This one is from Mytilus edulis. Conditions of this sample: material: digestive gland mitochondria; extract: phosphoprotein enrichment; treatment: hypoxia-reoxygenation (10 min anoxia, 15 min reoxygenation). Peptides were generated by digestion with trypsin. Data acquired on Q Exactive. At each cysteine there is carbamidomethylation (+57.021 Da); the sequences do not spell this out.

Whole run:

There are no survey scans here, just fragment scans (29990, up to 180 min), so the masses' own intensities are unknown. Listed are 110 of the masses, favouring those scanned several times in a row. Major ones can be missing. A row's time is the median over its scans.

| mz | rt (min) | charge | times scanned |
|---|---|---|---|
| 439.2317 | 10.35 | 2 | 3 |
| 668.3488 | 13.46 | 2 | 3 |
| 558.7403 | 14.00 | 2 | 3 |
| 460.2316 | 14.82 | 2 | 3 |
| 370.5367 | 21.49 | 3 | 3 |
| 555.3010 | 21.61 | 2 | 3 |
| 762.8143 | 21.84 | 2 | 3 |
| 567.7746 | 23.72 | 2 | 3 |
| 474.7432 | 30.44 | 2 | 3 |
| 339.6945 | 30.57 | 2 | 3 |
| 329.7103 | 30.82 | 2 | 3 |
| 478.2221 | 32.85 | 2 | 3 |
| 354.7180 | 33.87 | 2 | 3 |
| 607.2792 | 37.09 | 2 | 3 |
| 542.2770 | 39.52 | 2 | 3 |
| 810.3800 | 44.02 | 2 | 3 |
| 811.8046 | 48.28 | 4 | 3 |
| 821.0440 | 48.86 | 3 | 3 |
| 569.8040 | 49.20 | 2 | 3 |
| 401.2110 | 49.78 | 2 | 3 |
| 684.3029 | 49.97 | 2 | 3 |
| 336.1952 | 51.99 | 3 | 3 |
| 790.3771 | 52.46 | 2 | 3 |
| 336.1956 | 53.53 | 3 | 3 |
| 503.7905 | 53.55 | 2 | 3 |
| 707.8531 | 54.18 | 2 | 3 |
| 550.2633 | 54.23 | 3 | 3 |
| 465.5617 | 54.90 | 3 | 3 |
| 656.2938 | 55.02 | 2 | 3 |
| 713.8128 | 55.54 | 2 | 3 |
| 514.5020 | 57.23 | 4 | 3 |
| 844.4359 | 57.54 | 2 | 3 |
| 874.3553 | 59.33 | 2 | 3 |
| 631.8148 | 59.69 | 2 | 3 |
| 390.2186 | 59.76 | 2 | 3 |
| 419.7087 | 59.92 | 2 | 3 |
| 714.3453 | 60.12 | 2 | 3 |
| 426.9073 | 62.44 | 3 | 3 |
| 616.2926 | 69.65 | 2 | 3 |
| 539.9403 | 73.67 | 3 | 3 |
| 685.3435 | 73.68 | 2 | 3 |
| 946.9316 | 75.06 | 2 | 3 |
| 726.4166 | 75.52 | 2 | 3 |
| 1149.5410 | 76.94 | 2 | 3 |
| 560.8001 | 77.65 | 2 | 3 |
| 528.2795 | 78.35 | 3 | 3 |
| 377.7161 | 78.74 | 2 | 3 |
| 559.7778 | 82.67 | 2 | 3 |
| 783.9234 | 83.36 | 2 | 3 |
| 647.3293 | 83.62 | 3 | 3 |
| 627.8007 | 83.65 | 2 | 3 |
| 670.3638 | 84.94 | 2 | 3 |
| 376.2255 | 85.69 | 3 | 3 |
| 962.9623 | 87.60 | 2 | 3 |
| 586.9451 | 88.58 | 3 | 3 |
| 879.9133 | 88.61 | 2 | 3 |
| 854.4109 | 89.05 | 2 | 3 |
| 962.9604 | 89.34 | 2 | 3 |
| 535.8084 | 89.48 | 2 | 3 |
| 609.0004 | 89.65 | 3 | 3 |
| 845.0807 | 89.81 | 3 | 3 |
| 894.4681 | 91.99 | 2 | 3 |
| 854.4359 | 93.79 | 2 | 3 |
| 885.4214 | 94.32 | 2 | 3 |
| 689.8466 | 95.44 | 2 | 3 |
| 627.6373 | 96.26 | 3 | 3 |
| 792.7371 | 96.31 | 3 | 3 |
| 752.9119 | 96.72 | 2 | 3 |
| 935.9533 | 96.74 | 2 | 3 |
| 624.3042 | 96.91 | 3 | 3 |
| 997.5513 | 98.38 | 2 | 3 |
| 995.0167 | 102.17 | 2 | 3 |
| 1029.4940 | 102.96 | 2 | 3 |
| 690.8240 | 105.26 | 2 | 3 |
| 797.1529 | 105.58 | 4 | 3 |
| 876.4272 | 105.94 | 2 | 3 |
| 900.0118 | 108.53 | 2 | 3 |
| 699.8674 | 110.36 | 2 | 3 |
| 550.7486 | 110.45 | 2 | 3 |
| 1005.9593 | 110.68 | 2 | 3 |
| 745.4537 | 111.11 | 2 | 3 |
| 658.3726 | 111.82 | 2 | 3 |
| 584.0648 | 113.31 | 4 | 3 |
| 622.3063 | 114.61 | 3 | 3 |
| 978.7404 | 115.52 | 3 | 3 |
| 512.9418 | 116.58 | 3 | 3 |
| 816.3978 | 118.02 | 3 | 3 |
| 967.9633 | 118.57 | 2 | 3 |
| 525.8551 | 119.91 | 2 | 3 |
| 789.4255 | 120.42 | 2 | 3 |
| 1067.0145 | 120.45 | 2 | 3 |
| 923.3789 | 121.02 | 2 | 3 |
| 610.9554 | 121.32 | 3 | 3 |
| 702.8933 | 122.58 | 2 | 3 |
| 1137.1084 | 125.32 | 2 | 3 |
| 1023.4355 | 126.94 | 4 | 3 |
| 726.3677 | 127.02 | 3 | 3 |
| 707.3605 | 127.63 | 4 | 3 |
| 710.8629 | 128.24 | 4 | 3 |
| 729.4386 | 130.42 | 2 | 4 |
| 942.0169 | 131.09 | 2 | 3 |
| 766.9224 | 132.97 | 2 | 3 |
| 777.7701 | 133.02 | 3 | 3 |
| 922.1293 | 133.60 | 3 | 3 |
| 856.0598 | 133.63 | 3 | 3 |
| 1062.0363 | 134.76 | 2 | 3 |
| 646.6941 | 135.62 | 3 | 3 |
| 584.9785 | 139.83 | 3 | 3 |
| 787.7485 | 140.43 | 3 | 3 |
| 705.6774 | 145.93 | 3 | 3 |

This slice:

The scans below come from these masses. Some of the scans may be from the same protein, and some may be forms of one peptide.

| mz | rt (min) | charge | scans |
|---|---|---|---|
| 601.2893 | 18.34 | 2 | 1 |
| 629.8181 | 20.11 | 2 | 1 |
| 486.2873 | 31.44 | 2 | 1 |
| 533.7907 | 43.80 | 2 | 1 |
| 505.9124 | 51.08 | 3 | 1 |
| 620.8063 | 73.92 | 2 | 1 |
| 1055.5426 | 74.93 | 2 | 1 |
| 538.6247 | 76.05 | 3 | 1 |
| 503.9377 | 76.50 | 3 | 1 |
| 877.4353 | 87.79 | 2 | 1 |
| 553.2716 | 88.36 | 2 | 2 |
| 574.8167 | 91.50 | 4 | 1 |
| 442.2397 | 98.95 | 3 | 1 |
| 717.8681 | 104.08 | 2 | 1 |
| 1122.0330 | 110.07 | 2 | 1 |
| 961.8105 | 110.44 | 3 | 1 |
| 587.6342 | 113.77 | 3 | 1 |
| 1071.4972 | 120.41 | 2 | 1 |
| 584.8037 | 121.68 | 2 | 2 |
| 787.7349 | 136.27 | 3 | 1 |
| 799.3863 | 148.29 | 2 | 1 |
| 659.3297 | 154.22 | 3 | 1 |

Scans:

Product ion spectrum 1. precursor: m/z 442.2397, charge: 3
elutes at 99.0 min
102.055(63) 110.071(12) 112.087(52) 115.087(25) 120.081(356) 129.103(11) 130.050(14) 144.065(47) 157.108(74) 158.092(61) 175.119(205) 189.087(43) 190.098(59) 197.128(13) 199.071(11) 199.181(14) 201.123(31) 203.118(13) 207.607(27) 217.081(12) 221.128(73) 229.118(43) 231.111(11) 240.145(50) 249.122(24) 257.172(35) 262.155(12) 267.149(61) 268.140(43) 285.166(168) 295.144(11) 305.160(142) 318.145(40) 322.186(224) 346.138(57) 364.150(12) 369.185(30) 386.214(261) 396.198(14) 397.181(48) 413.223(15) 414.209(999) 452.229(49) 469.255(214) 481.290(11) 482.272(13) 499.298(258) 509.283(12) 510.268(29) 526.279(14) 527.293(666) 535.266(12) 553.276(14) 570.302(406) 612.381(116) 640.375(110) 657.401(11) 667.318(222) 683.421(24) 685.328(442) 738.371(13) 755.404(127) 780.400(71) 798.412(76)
Peak assignments: immonium E = 102.055 | immonium R-NH3 = 112.087 | immonium F = 120.081 | y1-H2O = 157.108 | y1-NH3 = 158.092 | y1 = 175.119 | internal DT-CO = 189.087 | internal DT-H2O = 199.071 | internal LD-CO = 201.123 | b3++ = 207.607 | internal DT = 217.081 | internal TF-CO = 221.128 | internal LD = 229.118 | internal TF-H2O = 231.111 | internal TF = 249.122 | a2 = 257.172 | internal FF-CO = 267.149 | b2-NH3 = 268.140 | b2 = 285.166 | internal FF = 295.144 | y2-NH3 = 305.160 | y2 = 322.186 | internal DTF-H2O = 346.138 | internal DTF = 364.150 | a3 = 386.214 | b3-H2O = 396.198 | b3-NH3 = 397.181 | b3 = 414.209 | y3-NH3 = 452.229 | y3 = 469.255 | a4 = 499.298 | b4-H2O = 509.283 | b4-NH3 = 510.268 | b4 = 527.293 | y4-NH3 = 553.276 | y4 = 570.302 | a5 = 612.381 | b5 = 640.375 | y5-H2O = 667.318 | y5 = 685.328 | b6-NH3 = 738.371 | b6 = 755.404 | y6-H2O = 780.400 | y6 = 798.412
Putative peptide: RQELLDTFFR
ID confidence: 0.99
Protein: NAD(P)H oxidase (H2O2-forming) (MEDL_7909, A0A8S3QDP3)

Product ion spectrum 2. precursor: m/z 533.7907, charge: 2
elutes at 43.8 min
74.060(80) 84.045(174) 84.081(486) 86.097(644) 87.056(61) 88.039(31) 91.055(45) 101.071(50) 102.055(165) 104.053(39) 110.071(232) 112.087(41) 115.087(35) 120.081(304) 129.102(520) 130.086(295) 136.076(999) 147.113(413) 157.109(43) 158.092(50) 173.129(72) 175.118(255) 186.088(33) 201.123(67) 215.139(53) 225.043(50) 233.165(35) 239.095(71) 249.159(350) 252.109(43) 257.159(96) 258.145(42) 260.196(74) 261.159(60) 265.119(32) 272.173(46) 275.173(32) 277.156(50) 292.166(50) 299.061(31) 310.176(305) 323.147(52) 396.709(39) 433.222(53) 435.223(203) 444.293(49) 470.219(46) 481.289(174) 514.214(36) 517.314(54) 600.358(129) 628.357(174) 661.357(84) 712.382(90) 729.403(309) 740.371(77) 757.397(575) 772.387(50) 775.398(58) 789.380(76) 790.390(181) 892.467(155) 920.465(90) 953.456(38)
Peak assignments: immonium E-H2O = 84.045 | immonium K-NH3 = 84.081 | immonium L/I = 86.097 | immonium N = 87.056 | immonium E = 102.055 | immonium R-NH3 = 112.087 | immonium F = 120.081 | y1-H2O = 129.102 | y1-NH3 = 130.086 | immonium Y = 136.076 | y1 = 147.113 | y2-H2O = 292.166 | y2 = 310.176 | b4 = 481.289 | a5 = 600.358 | b5 = 628.357 | a6 = 729.403 | b6-NH3 = 740.371 | b6 = 757.397 | a7 = 892.467 | b7 = 920.465
Putative peptide: RPLNFEYK
ID confidence: 0.90
Protein: NAD(P)H oxidase (H2O2-forming) (MEDL_7909, A0A8S3QDP3)

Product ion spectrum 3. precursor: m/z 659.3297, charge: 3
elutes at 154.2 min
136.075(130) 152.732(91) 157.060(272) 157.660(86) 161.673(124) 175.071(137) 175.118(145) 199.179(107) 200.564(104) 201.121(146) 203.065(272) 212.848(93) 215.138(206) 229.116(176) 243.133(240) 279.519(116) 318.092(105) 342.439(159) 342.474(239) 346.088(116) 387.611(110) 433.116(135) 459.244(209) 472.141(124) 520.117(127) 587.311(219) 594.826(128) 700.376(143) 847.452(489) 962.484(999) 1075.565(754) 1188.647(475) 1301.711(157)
Peak assignments: a2 = 175.071 | y1 = 175.118 | internal DI-CO = 201.121 | b2 = 203.065 | internal IE-CO = 215.138 | internal DI = 229.116 | internal IE = 243.133 | b3 = 318.092 | internal DDD = 346.088 | b4 = 433.116 | y3 = 459.244 | y4 = 587.311 | y9++ = 594.826 | y5 = 700.376 | y6 = 847.452 | y7 = 962.484 | y8 = 1075.565 | y9 = 1188.647 | y10 = 1301.711
Putative peptide: SDDDIEILLDFIQHFR
ID confidence: 0.99
Protein: RAPGEF2 (MEDL_36298, A0A8S3SMP0)

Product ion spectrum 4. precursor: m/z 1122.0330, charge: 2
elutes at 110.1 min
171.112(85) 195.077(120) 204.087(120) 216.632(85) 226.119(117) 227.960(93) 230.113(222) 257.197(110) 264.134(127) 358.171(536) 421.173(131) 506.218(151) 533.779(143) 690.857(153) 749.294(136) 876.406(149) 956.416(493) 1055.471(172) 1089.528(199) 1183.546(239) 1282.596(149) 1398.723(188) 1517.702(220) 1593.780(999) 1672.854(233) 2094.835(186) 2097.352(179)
Peak assignments: b2 = 230.113 | b3 = 358.171 | internal QYE = 421.173 | y8 = 956.416 | y9 = 1055.471 | y10 = 1183.546 | y11 = 1282.596 | y14 = 1593.780
Putative peptide: TQQYEPLTVQVYNDICSGK
ID confidence: 0.90
Protein: Very long-chain fatty acid transport protein (MEDL_52076, A0A8S3U0H8)

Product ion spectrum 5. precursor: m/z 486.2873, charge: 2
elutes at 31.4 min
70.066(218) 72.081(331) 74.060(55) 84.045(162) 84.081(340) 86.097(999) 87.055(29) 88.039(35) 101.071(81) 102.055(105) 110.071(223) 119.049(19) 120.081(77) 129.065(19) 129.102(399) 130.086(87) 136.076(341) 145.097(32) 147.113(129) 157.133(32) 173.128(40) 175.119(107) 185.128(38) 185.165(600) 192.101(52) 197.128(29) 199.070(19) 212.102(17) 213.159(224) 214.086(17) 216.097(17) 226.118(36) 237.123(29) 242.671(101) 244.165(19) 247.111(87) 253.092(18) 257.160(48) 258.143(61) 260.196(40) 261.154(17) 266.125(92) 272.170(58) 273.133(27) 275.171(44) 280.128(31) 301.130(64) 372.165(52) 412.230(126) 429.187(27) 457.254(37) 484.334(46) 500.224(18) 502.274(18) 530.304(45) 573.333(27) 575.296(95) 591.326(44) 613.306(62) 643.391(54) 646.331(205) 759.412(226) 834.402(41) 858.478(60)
Peak assignments: immonium V = 72.081 | immonium Q-NH3 = 84.045 | immonium K-NH3 = 84.081 | immonium L/I = 86.097 | immonium Q = 101.071 | immonium H = 110.071 | y1-H2O = 129.102 | y1-NH3 = 130.086 | immonium Y = 136.076 | y1 = 147.113 | internal IA-CO = 157.133 | internal IA = 185.128 | a2 = 185.165 | b2 = 213.159 | y2-H2O = 257.160 | y2-NH3 = 258.143 | internal HQ = 266.125 | internal YH-CO = 273.133 | y2 = 275.171 | internal YH = 301.130 | internal AYH = 372.165 | y3 = 412.230 | internal YHQ = 429.187 | internal AYHQ = 500.224 | y4 = 575.296 | y5 = 646.331 | y6 = 759.412 | y7 = 858.478
Putative peptide: LVIAYHQK
ID confidence: 0.99
Protein: NAD(P)H oxidase (H2O2-forming) (MEDL_7909, A0A8S3QDP3)

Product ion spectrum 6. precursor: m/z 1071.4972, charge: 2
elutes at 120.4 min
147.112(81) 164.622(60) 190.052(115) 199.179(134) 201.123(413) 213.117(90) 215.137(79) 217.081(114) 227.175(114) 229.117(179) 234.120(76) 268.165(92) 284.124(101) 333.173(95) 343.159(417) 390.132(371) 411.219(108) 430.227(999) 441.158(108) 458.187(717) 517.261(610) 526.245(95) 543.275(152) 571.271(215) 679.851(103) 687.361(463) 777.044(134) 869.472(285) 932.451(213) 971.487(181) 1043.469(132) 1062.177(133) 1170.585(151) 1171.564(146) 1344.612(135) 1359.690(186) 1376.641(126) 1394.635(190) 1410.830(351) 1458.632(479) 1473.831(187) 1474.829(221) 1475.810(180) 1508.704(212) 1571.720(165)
Peak assignments: y1 = 147.112 | internal LI-CO = 199.179 | a2 = 201.123 | internal DT = 217.081 | internal LI = 227.175 | b2 = 229.117 | internal PGE = 284.124 | y3 = 333.173 | b3 = 343.159 | y4 = 430.227 | b4-NH3 = 441.158 | b4 = 458.187 | y5 = 517.261 | a5 = 543.275 | b5 = 571.271 | y7 = 687.361 | y14-CH4SO = 1394.635 | y14 = 1458.632 | y15 = 1571.720
Putative peptide: DLNDLIDTM[Oxidation]YSSAGLSPGEK
ID confidence: 0.99
Protein: NAD(P)H oxidase (H2O2-forming) (MEDL_7909, A0A8S3QDP3)

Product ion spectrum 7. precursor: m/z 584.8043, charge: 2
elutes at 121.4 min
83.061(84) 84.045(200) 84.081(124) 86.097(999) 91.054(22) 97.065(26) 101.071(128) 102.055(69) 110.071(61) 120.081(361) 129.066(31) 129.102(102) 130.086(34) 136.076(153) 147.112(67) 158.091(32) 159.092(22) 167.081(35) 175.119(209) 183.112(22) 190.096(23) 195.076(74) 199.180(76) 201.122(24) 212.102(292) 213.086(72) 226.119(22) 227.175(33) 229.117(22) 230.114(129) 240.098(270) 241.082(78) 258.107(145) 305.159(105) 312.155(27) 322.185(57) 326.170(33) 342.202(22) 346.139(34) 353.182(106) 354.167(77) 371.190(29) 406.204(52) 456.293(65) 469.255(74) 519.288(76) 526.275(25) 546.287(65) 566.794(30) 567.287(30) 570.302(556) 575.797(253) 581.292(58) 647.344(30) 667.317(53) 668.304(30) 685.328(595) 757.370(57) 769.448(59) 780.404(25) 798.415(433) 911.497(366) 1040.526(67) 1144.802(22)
Relative to scan 1, the neutral mass is about 156.10 Da lighter. The peaks in common include scan 1's y1, y2, y3, y4, y5 and y6. Moved by the same mass: that scan's b3 to 258.107 (b2 here), b4 to 371.190 (b3 here).
Peak assignments: immonium E-H2O = 84.045 | immonium L/I = 86.097 | a1 = 101.071 | immonium E = 102.055 | immonium F = 120.081 | y1-NH3 = 158.091 | y1 = 175.119 | internal LL-CO = 199.180 | internal LD-CO = 201.122 | internal LL = 227.175 | internal LD = 229.117 | a2 = 230.114 | b2-H2O = 240.098 | b2-NH3 = 241.082 | b2 = 258.107 | y2-NH3 = 305.159 | y2 = 322.185 | internal LLD = 342.202 | b3-H2O = 353.182 | b3-NH3 = 354.167 | b3 = 371.190 | y3 = 469.255 | y4 = 570.302 | precursor-H2O++ = 575.797 | b5-H2O = 581.292 | y5-H2O = 667.317 | y5-NH3 = 668.304 | y5 = 685.328 | y6-H2O = 780.404 | y6 = 798.415 | y7 = 911.497 | y8 = 1040.526
Putative peptide: QELLDTFFR
ID confidence: 0.99
Protein: NAD(P)H oxidase (H2O2-forming) (MEDL_7909, A0A8S3QDP3)

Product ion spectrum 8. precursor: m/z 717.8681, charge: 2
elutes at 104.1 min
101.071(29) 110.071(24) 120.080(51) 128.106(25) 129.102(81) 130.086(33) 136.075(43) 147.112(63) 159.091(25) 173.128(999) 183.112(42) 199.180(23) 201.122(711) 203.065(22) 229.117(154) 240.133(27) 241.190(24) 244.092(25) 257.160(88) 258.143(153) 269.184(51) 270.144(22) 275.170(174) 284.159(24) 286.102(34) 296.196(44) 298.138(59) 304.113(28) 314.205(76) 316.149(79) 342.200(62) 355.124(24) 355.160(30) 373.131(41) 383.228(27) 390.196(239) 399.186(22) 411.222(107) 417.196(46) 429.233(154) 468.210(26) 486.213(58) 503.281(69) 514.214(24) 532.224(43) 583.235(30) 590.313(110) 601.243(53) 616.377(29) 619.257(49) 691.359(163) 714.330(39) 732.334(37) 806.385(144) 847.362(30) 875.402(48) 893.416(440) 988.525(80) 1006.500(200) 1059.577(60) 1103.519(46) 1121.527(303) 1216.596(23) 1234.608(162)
Peak assignments: immonium Q = 101.071 | y1-H2O = 129.102 | y1-NH3 = 130.086 | y1 = 147.112 | a2 = 173.128 | b2-H2O = 183.112 | b2 = 201.122 | internal SD = 203.065 | internal LD = 229.117 | internal DQ = 244.092 | y2-H2O = 257.160 | y2-NH3 = 258.143 | y2 = 275.170 | internal SDT-H2O = 286.102 | b3-H2O = 296.196 | internal DLS-H2O = 298.138 | internal SDT = 304.113 | b3 = 314.205 | internal DLS = 316.149 | internal LLD = 342.200 | y3 = 390.196 | b4-H2O = 411.222 | internal LSDT = 417.196 | b4 = 429.233 | y4 = 503.281 | y5 = 590.313 | y6 = 691.359 | y7 = 806.385 | y8-H2O = 875.402 | y8 = 893.416 | y9 = 1006.500 | y10-H2O = 1103.519 | y10 = 1121.527 | y11-H2O = 1216.596 | y11 = 1234.608
Putative peptide: SLLDLSDTSIDQK
ID confidence: 0.99
Protein: NAD(P)H oxidase (H2O2-forming) (MEDL_7909, A0A8S3QDP3)

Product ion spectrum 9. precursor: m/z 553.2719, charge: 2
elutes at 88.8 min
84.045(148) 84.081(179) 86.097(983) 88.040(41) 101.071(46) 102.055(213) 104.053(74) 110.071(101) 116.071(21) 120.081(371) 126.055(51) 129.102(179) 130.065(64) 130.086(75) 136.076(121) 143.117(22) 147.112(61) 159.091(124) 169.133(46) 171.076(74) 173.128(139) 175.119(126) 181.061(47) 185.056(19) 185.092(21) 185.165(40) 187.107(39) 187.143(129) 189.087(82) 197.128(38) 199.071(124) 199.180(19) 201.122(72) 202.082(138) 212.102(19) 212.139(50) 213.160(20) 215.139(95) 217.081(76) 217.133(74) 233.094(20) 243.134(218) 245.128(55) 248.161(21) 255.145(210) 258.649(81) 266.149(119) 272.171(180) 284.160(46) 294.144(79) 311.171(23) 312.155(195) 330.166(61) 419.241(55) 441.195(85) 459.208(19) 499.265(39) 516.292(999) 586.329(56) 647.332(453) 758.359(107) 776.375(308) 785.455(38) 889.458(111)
Peak assignments: immonium E-H2O = 84.045 | immonium L/I = 86.097 | a1 = 102.055 | immonium M = 104.053 | immonium F = 120.081 | internal SL-CO = 173.128 | y1 = 175.119 | a2 = 189.087 | b2-H2O = 199.071 | internal SL = 201.122 | internal LE-CO = 215.139 | b2 = 217.081 | internal PF-CO = 217.133 | internal LE = 243.134 | internal PF = 245.128 | y2-NH3 = 255.145 | y4++ = 258.649 | y2 = 272.171 | b3-H2O = 312.155 | b3 = 330.166 | y3 = 419.241 | b4-H2O = 441.195 | b4 = 459.208 | y4-NH3 = 499.265 | y4 = 516.292 | y5 = 647.332 | y6-H2O = 758.359 | y6 = 776.375 | y7 = 889.458
Putative peptide: ESLEMPFPR
ID confidence: 0.99
Protein: NAD(P)H oxidase (H2O2-forming) (MEDL_7909, A0A8S3QDP3)

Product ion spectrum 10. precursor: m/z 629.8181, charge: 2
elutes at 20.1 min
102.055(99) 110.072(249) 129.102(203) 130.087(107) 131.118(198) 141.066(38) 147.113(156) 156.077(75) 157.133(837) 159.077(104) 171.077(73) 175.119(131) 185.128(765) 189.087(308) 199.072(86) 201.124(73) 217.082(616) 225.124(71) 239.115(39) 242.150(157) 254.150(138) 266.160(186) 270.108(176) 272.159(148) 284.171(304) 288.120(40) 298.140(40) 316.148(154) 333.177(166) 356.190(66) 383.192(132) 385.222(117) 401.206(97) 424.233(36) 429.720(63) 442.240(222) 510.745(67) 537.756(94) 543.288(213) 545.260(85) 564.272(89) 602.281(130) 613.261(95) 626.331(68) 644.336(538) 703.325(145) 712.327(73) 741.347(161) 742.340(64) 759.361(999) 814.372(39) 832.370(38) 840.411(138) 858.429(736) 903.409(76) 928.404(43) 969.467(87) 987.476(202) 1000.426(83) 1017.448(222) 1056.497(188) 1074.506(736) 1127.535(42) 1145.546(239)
Peak assignments: immonium E = 102.055 | immonium H = 110.072 | y1-H2O = 129.102 | y1-NH3 = 130.087 | internal AS-H2O = 141.066 | y1 = 147.113 | a2 = 157.133 | internal AS = 159.077 | b2 = 185.128 | internal SE-CO = 189.087 | internal SE-H2O = 199.072 | internal SE = 217.082 | internal TH = 239.115 | b3-H2O = 254.150 | y2-H2O = 266.160 | internal ASE-H2O = 270.108 | b3 = 272.159 | y2 = 284.171 | internal ASE = 288.120 | internal SEV-H2O = 298.140 | internal SEV = 316.148 | b4-H2O = 383.192 | y3 = 385.222 | b4 = 401.206 | y4-H2O = 424.233 | y8++ = 429.720 | y4 = 442.240 | y10++ = 537.756 | y5 = 543.288 | y11-H2O++ = 564.272 | y6-H2O = 626.331 | y6 = 644.336 | y7-H2O = 741.347 | y7-NH3 = 742.340 | y7 = 759.361 | y8-H2O = 840.411 | y8 = 858.429 | y9-H2O = 969.467 | y9 = 987.476 | y10-H2O = 1056.497 | y10 = 1074.506 | y11-H2O = 1127.535 | y11 = 1145.546
Putative peptide: LASEVDTTGTHK
ID confidence: 0.99
Protein: Very long-chain fatty acid transport protein (MEDL_52076, A0A8S3U0H8)

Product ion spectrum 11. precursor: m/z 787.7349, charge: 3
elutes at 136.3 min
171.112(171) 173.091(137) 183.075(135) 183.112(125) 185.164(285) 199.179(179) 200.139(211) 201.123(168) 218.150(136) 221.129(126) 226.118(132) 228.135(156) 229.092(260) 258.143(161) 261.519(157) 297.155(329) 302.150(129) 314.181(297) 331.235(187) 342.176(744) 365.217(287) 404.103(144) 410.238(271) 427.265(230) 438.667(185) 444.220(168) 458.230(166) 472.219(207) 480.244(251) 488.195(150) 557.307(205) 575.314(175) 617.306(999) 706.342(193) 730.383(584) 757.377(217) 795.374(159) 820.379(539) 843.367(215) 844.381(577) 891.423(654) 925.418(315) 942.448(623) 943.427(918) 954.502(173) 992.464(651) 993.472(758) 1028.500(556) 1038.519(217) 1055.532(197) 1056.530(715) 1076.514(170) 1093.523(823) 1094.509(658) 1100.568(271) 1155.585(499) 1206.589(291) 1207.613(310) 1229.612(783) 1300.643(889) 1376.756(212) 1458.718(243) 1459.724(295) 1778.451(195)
Peak assignments: b2 = 171.112 | y3++ = 183.112 | a3 = 200.139 | y2-NH3 = 201.123 | y2 = 218.150 | b3 = 228.135 | internal GGN = 229.092 | a4 = 314.181 | b4 = 342.176 | y3 = 365.217 | y4 = 480.244 | y5 = 617.306 | y6 = 730.383 | y8-NH3 = 954.502 | y9 = 1100.568 | y10 = 1229.612 | y11 = 1300.643 | y13 = 1458.718 | y13 isotope = 1459.724
Putative peptide: LGGNIFTAESAAEEQIIHDFAK
ID confidence: 0.90
Protein: MRC (MEDL_36099, A0A8S3SPP1)

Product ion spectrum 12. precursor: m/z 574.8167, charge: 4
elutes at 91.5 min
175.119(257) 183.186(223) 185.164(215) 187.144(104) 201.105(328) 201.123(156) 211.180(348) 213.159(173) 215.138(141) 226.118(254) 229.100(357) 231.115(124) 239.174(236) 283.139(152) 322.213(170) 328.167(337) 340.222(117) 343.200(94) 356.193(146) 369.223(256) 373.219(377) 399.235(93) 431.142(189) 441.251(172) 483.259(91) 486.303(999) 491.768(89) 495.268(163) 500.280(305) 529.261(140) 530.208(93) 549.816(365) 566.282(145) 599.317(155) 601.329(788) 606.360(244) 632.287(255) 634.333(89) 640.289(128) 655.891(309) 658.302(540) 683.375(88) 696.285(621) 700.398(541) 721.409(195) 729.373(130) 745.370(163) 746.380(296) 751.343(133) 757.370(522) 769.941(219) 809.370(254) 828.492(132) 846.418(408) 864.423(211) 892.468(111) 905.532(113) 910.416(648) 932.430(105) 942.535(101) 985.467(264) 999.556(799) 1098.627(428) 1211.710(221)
Peak assignments: y1 = 175.119 | internal VL-CO = 185.164 | internal PM-CO = 201.105 | internal VL = 213.159 | internal PM = 229.100 | internal MV = 231.115 | internal VPM = 328.167 | b3 = 343.200 | y3-NH3 = 356.193 | y3 = 373.219 | internal VGNK = 399.235 | internal DADE = 431.142 | internal PMVL = 441.251 | y4 = 486.303 | y9-NH3++ = 491.768 | y9++ = 500.280 | b5 = 529.261 | y10++ = 549.816 | b11++ = 599.317 | y5 = 601.329 | y11++ = 606.360 | b6-H2O = 640.289 | y12++ = 655.891 | b6 = 658.302 | y6-NH3 = 683.375 | y6 = 700.398 | y13++ = 721.409 | a7 = 729.373 | b7 = 757.370 | y14++ = 769.941 | y7 = 828.492 | y8 = 942.535 | b9 = 985.467 | y9 = 999.556 | y10 = 1098.627 | y11 = 1211.710
Putative peptide: VKDADEVPMVLVGNKVDLPTR isolated at M+1
ID confidence: 0.99
Protein: small monomeric GTPase (MEDL_38439, A0A8S3T476)

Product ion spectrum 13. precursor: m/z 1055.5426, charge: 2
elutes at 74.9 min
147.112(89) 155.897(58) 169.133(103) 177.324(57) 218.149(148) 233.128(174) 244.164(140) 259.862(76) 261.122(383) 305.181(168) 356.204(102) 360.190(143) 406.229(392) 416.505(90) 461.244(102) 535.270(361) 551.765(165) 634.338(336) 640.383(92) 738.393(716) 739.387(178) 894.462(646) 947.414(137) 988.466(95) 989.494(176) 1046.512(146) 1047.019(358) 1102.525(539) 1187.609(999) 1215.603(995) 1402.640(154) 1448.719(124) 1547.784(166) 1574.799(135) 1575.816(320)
Peak assignments: y1 = 147.112 | y2 = 218.149 | internal PY-CO = 233.128 | internal PY = 261.122 | y3 = 305.181 | b3 = 356.204 | internal PYV = 360.190 | y4 = 406.229 | y5 = 535.270 | b10++ = 551.765 | y6 = 634.338 | b7 = 738.393 | y8 = 894.462 | precursor-NH3++ = 1046.512 | precursor-NH3++ isotope = 1047.019 | b10 = 1102.525 | a11 = 1187.609 | b11 = 1215.603 | b14 = 1574.799 | b14 isotope = 1575.816
Putative peptide: QARPVADSYNIPYVETSAK isolated at M+1
ID confidence: 0.99
Protein: small monomeric GTPase (MEDL_38439, A0A8S3T476)

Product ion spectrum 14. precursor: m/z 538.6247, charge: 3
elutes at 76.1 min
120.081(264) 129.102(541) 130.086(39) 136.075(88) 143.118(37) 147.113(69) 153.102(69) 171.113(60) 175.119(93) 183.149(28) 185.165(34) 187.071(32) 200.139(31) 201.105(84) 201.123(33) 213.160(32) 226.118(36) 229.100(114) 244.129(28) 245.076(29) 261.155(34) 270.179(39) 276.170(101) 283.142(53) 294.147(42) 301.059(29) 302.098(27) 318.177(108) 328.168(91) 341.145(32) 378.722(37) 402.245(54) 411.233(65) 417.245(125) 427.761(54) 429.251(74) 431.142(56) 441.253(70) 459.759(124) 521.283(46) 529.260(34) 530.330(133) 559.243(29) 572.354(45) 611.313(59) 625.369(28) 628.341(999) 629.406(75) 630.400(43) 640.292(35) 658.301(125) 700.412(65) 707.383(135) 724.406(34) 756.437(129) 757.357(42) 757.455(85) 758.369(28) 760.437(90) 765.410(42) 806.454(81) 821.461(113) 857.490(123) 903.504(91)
Peak assignments: y1-H2O = 129.102 | y1-NH3 = 130.086 | y1 = 147.113 | y2-NH3 = 244.129 | y2 = 261.155 | y3 = 318.177 | y4 = 417.245 | y8++ = 429.251 | b5 = 529.260 | y5 = 530.330 | b6-H2O = 640.292 | b6 = 658.301 | y7 = 760.437 | y8 = 857.490
Putative peptide: VKDADEVPMVLVGNK
ID confidence: 0.99
Protein: small monomeric GTPase (MEDL_38439, A0A8S3T476)

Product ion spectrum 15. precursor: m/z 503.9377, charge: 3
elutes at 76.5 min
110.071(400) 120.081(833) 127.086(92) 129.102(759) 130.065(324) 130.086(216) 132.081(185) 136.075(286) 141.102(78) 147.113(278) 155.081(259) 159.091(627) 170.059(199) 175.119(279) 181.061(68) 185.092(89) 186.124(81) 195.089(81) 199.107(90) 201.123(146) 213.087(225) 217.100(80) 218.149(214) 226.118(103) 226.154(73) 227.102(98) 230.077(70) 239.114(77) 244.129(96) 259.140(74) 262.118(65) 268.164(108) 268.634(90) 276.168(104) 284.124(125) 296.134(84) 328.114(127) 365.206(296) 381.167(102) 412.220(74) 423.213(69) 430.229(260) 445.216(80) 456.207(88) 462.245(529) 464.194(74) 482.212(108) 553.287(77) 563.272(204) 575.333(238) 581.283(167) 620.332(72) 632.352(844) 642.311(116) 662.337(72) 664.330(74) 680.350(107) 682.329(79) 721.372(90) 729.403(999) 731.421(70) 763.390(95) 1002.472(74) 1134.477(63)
Peak assignments: immonium H = 110.071 | internal PG-CO = 127.086 | internal PG = 155.081 | immonium W = 159.091 | y1 = 175.119 | internal GH = 195.089 | internal TP = 199.107 | internal TV = 201.123 | internal HT = 239.114 | y2-NH3 = 259.140 | internal PGI = 268.164 | y2 = 276.168 | internal GHT = 296.134 | y6++ = 365.206 | b3 = 381.167 | y3-NH3 = 445.216 | y3 = 462.245 | b4 = 482.212 | a5 = 553.287 | b5-H2O = 563.272 | y4 = 575.333 | b5 = 581.283 | y5 = 632.352 | b6-H2O = 662.337 | b6 = 680.350 | y6 = 729.403 | b7-H2O = 763.390
Putative peptide: WGHTVVTPGIWTR
ID confidence: 0.99
Protein: NAD(P)H oxidase (H2O2-forming) (MEDL_7909, A0A8S3QDP3)

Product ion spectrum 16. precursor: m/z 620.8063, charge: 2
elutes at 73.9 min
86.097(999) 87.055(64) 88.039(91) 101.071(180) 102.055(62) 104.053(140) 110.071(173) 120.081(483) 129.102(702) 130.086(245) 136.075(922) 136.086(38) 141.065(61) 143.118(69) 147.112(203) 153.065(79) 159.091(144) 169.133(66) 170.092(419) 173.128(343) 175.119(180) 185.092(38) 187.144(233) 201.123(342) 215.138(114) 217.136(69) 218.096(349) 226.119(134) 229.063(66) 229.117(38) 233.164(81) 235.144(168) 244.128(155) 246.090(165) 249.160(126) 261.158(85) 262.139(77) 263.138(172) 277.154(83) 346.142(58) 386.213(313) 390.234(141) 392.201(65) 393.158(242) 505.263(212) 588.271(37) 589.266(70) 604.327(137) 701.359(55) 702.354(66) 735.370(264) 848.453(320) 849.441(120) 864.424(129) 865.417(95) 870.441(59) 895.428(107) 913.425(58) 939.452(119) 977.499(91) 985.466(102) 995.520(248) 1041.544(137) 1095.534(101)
Peak assignments: immonium L/I = 86.097 | a1 = 87.055 | immonium D = 88.039 | immonium M = 104.053 | immonium F = 120.081 | y1-H2O = 129.102 | y1-NH3 = 130.086 | y1 = 147.112 | a2 = 218.096 | b2-NH3 = 229.063 | internal FL-CO = 233.164 | y2-H2O = 244.128 | b2 = 246.090 | internal FL = 261.158 | y2 = 262.139 | internal MVD = 346.142 | y3 = 390.234 | internal MFL = 392.201 | b3 = 393.158 | y4 = 505.263 | y5 = 604.327 | y6 = 735.370 | y7 = 848.453 | y8 = 995.520
Putative peptide: NMFLMVDKDK
ID confidence: 0.99
Protein: NAD(P)H oxidase (H2O2-forming) (MEDL_7909, A0A8S3QDP3)

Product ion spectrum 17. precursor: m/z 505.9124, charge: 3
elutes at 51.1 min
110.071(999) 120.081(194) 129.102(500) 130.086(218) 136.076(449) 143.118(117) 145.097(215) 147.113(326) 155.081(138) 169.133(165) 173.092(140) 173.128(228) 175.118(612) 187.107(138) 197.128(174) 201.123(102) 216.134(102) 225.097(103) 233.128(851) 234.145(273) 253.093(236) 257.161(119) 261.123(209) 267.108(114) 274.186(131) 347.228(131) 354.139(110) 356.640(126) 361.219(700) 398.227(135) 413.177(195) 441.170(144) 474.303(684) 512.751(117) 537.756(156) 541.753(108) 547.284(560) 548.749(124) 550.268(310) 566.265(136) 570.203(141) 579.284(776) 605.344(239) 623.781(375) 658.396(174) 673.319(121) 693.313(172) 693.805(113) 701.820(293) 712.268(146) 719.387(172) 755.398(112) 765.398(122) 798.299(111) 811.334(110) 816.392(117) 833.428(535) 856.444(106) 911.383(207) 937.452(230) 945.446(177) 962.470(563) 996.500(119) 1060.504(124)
Peak assignments: immonium H = 110.071 | a2 = 173.128 | y1 = 175.118 | internal SV = 187.107 | b2 = 201.123 | internal DH-CO = 225.097 | internal DH = 253.093 | y2-NH3 = 257.161 | internal HE = 267.108 | y2 = 274.186 | internal TDH = 354.139 | y3 = 361.219 | internal STDH = 441.170 | y4 = 474.303 | y9-NH3++ = 541.753 | y9++ = 550.268 | y5 = 605.344 | y12-NH3++ = 693.313 | y12++ = 701.820 | y6 = 719.387 | y7 = 833.428 | b8 = 911.383 | y8-NH3 = 945.446 | y8 = 962.470
Putative peptide: ISTDHENNMLSVR
ID confidence: 0.99
Protein: NAD(P)H oxidase (H2O2-forming) (MEDL_7909, A0A8S3QDP3)
Likely also present: VPYPGM[Oxidation]TGHDVLSK (3+, m/z 506.25): y1 = 147.113 | b2 = 197.128 | y2 = 234.145 | y3 = 347.228 | y7 = 755.398 | y8 = 856.444 | y10 = 1060.504

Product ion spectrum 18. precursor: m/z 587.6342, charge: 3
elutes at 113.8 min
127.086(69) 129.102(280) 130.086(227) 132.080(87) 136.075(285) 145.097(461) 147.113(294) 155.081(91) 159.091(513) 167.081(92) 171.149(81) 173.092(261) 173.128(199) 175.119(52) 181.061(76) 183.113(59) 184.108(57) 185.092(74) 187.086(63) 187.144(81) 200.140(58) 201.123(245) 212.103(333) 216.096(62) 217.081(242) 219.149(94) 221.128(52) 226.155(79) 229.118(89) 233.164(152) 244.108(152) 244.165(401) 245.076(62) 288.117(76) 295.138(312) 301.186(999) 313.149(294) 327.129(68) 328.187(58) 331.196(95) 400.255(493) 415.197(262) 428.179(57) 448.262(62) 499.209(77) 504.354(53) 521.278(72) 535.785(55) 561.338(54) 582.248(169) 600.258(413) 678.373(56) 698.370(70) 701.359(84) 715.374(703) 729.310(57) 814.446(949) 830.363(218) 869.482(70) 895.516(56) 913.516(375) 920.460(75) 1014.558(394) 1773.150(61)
Peak assignments: y1-H2O = 129.102 | y1-NH3 = 130.086 | a2 = 145.097 | y1 = 147.113 | b2-H2O = 155.081 | immonium W = 159.091 | b2 = 173.092 | internal TV-CO = 173.128 | internal TV-H2O = 183.113 | internal PN-CO = 184.108 | internal TV = 201.123 | internal PN = 212.103 | internal NT = 216.096 | y2-H2O = 226.155 | internal VE = 229.118 | y2 = 244.165 | b3 = 288.117 | internal PNT-H2O = 295.138 | y3 = 301.186 | internal PNT = 313.149 | internal DPN = 327.129 | internal VVE = 328.187 | y4 = 400.255 | internal VEW = 415.197 | internal DPNT = 428.179 | y8-H2O++ = 448.262 | b5 = 499.209 | b6-H2O = 582.248 | b6 = 600.258 | y6 = 715.374 | b7-H2O = 729.310 | y7 = 814.446 | b8-H2O = 830.363 | y8-H2O = 895.516 | y8 = 913.516 | y9 = 1014.558
Putative peptide: TADPNTFTVVEWVGPK
ID confidence: 0.99
Protein: NAD(P)H oxidase (H2O2-forming) (MEDL_7909, A0A8S3QDP3)

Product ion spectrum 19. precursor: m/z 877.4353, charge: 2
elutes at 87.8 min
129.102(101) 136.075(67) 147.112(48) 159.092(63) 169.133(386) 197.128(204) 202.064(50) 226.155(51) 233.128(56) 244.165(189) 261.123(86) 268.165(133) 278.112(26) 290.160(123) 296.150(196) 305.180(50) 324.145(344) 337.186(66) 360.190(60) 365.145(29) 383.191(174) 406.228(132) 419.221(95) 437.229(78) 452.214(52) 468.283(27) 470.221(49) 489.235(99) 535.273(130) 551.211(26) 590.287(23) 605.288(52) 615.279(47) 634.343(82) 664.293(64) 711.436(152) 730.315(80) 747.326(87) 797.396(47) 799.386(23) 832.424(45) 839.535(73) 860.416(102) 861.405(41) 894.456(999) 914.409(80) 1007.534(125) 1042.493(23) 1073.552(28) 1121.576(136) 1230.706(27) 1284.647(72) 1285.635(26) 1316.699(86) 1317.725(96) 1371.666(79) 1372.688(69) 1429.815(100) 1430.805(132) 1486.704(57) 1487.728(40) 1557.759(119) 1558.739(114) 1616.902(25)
Peak assignments: y1-H2O = 129.102 | immonium Y = 136.075 | y1 = 147.112 | a2 = 169.133 | b2 = 197.128 | internal PY-CO = 233.128 | internal PY = 261.123 | b3 = 268.165 | internal YN = 278.112 | y3 = 305.180 | internal PYV = 360.190 | internal SYN = 365.145 | b4 = 383.191 | y4 = 406.228 | b5-H2O = 452.214 | b5 = 470.221 | internal PYVE = 489.235 | y5 = 535.273 | b6-H2O = 615.279 | y6 = 634.343 | b7-NH3 = 730.315 | b7 = 747.326 | y7 = 797.396 | b8 = 860.416 | y8 = 894.456 | y9 = 1007.534 | y10 = 1121.576 | y11 = 1284.647 | y12 = 1371.666 | y13 = 1486.704 | y14 = 1557.759
Putative peptide: PVADSYNIPYVETSAK
ID confidence: 0.99
Protein: small monomeric GTPase (MEDL_38439, A0A8S3T476)

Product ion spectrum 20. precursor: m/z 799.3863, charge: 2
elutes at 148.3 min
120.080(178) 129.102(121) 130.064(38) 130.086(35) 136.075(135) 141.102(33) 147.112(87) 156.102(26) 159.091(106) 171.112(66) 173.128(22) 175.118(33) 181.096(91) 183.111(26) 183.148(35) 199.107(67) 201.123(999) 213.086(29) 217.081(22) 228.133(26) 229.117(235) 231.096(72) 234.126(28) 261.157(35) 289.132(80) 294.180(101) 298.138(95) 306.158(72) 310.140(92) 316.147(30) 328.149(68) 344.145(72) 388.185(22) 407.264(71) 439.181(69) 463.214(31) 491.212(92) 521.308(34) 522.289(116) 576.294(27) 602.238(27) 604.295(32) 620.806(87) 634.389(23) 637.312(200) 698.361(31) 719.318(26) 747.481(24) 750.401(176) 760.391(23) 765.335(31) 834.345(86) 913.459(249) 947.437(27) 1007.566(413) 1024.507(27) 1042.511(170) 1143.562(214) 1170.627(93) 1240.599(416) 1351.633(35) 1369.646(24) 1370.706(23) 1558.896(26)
Peak assignments: immonium F = 120.080 | y1-H2O = 129.102 | y1-NH3 = 130.086 | immonium Y = 136.075 | y1 = 147.112 | internal PT-CO = 171.112 | internal PT-H2O = 181.096 | internal PT = 199.107 | a2 = 201.123 | internal TE-H2O = 213.086 | b2 = 229.117 | internal TE = 231.096 | internal LF = 261.157 | y2 = 294.180 | internal EPT-H2O = 310.140 | internal EPT = 328.149 | internal IDD = 344.145 | y3 = 407.264 | internal PTEY = 491.212 | y4 = 522.289 | internal PTEYI = 604.295 | y10++ = 620.806 | y5 = 637.312 | internal PTEYID = 719.318 | y6 = 750.401 | y7 = 913.459 | y8 = 1042.511 | y9 = 1143.562 | y10 = 1240.599 | y11-H2O = 1351.633 | y11 = 1369.646
Putative peptide: DIEPTEYIDDLFK
ID confidence: 0.99
Protein: RAPGEF2 (MEDL_36298, A0A8S3SMP0)

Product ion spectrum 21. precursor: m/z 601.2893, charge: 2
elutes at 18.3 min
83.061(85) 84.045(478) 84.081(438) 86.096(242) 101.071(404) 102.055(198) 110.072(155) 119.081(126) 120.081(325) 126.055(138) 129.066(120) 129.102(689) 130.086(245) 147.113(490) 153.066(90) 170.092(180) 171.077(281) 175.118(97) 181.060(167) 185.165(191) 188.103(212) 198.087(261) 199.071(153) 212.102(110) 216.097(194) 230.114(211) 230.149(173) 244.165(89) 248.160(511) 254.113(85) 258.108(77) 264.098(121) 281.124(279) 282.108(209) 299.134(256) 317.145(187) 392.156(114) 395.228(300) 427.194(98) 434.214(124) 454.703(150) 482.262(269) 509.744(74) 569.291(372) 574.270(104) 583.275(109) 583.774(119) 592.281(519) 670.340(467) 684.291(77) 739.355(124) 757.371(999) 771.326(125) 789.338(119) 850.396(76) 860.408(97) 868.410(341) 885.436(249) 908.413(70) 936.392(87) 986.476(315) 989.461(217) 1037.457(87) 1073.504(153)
Peak assignments: immonium Q-NH3 = 84.045 | immonium K-NH3 = 84.081 | a1 = 101.071 | immonium F = 120.081 | y1-H2O = 129.102 | y1-NH3 = 130.086 | y1 = 147.113 | a2 = 188.103 | b2-H2O = 198.087 | b2-NH3 = 199.071 | internal TQ-H2O = 212.102 | b2 = 216.097 | internal TQ = 230.114 | y2-H2O = 230.149 | y2 = 248.160 | b3-H2O = 299.134 | b3 = 317.145 | y3 = 395.228 | b4-H2O = 427.194 | y8-H2O++ = 434.214 | y4 = 482.262 | y5 = 569.291 | precursor-H2O++ = 592.281 | y6 = 670.340 | y7-H2O = 739.355 | y7 = 757.371 | b8-H2O = 789.338 | y8-NH3 = 868.410 | y8 = 885.436 | y9 = 986.476 | b10-H2O = 1037.457 | y10 = 1073.504
Putative peptide: QSTQSTSSFTK
ID confidence: 0.99
Protein: RAPGEF2 (MEDL_36298, A0A8S3SMP0)

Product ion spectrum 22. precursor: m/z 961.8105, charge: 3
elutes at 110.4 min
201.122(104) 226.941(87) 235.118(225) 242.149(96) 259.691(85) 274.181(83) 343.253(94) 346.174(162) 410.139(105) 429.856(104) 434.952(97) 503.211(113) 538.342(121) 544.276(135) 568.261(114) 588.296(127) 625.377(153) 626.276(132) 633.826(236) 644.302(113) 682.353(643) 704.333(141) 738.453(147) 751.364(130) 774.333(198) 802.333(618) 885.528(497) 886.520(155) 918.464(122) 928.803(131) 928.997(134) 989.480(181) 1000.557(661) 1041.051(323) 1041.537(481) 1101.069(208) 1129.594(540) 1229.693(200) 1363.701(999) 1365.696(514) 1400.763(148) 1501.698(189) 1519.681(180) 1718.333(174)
Peak assignments: internal LS = 201.122 | internal HP = 235.118 | internal PFT = 346.174 | y4 = 538.342 | y5 = 625.377 | y10++ = 633.826 | y11++ = 682.353 | y6 = 738.453 | b14-H2O++ = 751.364 | a7 = 774.333 | b7 = 802.333 | y7 = 885.528 | y8 = 1000.557 | y18++ = 1041.051 | y19-NH3++ = 1101.069 | y9 = 1129.594 | y11 = 1363.701 | b14-H2O = 1501.698 | b14 = 1519.681
Putative peptide: LGDSEYHPFTLTSAPHEDFLSLHIR isolated at M+1
ID confidence: 0.90
Protein: NAD(P)H oxidase (H2O2-forming) (MEDL_7909, A0A8S3QDP3)

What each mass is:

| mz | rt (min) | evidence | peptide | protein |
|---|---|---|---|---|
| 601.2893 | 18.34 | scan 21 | QSTQSTSSFTK | RAPGEF2 (A0A8S3SMP0) |
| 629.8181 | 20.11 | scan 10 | LASEVDTTGTHK | Very long-chain fatty acid transport protein (A0A8S3U0H8) |
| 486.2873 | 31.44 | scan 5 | LVIAYHQK | NAD(P)H oxidase (H2O2-forming) (A0A8S3QDP3) |
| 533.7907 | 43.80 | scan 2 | RPLNFEYK | NAD(P)H oxidase (H2O2-forming) (A0A8S3QDP3) |
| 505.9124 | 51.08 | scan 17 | ISTDHENNMLSVR | NAD(P)H oxidase (H2O2-forming) (A0A8S3QDP3) |
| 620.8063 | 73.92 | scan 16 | NMFLMVDKDK | NAD(P)H oxidase (H2O2-forming) (A0A8S3QDP3) |
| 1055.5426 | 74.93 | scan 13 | QARPVADSYNIPYVETSAK isolated at M+1 | small monomeric GTPase (A0A8S3T476) |
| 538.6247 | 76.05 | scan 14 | VKDADEVPMVLVGNK | small monomeric GTPase (A0A8S3T476) |
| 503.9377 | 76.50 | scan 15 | WGHTVVTPGIWTR | NAD(P)H oxidase (H2O2-forming) (A0A8S3QDP3) |
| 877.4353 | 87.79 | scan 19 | PVADSYNIPYVETSAK | small monomeric GTPase (A0A8S3T476) |
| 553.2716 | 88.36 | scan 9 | ESLEMPFPR | NAD(P)H oxidase (H2O2-forming) (A0A8S3QDP3) |
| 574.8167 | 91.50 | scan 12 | VKDADEVPMVLVGNKVDLPTR isolated at M+1 | small monomeric GTPase (A0A8S3T476) |
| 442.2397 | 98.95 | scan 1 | RQELLDTFFR | NAD(P)H oxidase (H2O2-forming) (A0A8S3QDP3) |
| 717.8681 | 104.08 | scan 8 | SLLDLSDTSIDQK | NAD(P)H oxidase (H2O2-forming) (A0A8S3QDP3) |
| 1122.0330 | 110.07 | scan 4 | TQQYEPLTVQVYNDICSGK | Very long-chain fatty acid transport protein (A0A8S3U0H8) |
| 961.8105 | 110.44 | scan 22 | LGDSEYHPFTLTSAPHEDFLSLHIR isolated at M+1 | NAD(P)H oxidase (H2O2-forming) (A0A8S3QDP3) |
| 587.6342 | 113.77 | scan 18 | TADPNTFTVVEWVGPK | NAD(P)H oxidase (H2O2-forming) (A0A8S3QDP3) |
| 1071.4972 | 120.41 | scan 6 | DLNDLIDTM[Oxidation]YSSAGLSPGEK | NAD(P)H oxidase (H2O2-forming) (A0A8S3QDP3) |
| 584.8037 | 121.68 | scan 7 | QELLDTFFR | NAD(P)H oxidase (H2O2-forming) (A0A8S3QDP3) |
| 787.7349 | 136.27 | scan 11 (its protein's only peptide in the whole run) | LGGNIFTAESAAEEQIIHDFAK | MRC (A0A8S3SPP1) (rests on one peptide) |
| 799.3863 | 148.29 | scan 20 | DIEPTEYIDDLFK | RAPGEF2 (A0A8S3SMP0) |
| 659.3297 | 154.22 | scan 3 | SDDDIEILLDFIQHFR | RAPGEF2 (A0A8S3SMP0) |

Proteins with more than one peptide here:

- Scans 1, 2, 5, 6, 7, 8, 9, 15, 16, 17, 18 and 22: 12 peptides of NAD(P)H oxidase (H2O2-forming) (MEDL_7909, A0A8S3QDP3). These scans cover residues 135-143, 283-290, 354-366, 685-700, 746-758, 813-822, 875-884, 935-967, 1313-1320 and 1332-1356 of its 1571 residues.
- Scans 3, 20 and 21: 3 peptides of RAPGEF2 (MEDL_36298, A0A8S3SMP0). These scans cover residues 316-331, 682-692 and 933-945 of its 1463 residues.
- Scans 4 and 10: 2 peptides of Very long-chain fatty acid transport protein (MEDL_52076, A0A8S3U0H8). These scans cover residues 516-527 and 554-572 of its 575 residues.
- Scans 12, 13, 14 and 19: 4 peptides of small monomeric GTPase (MEDL_38439, A0A8S3T476). These scans cover residues 107-127 and 133-151 of its 188 residues.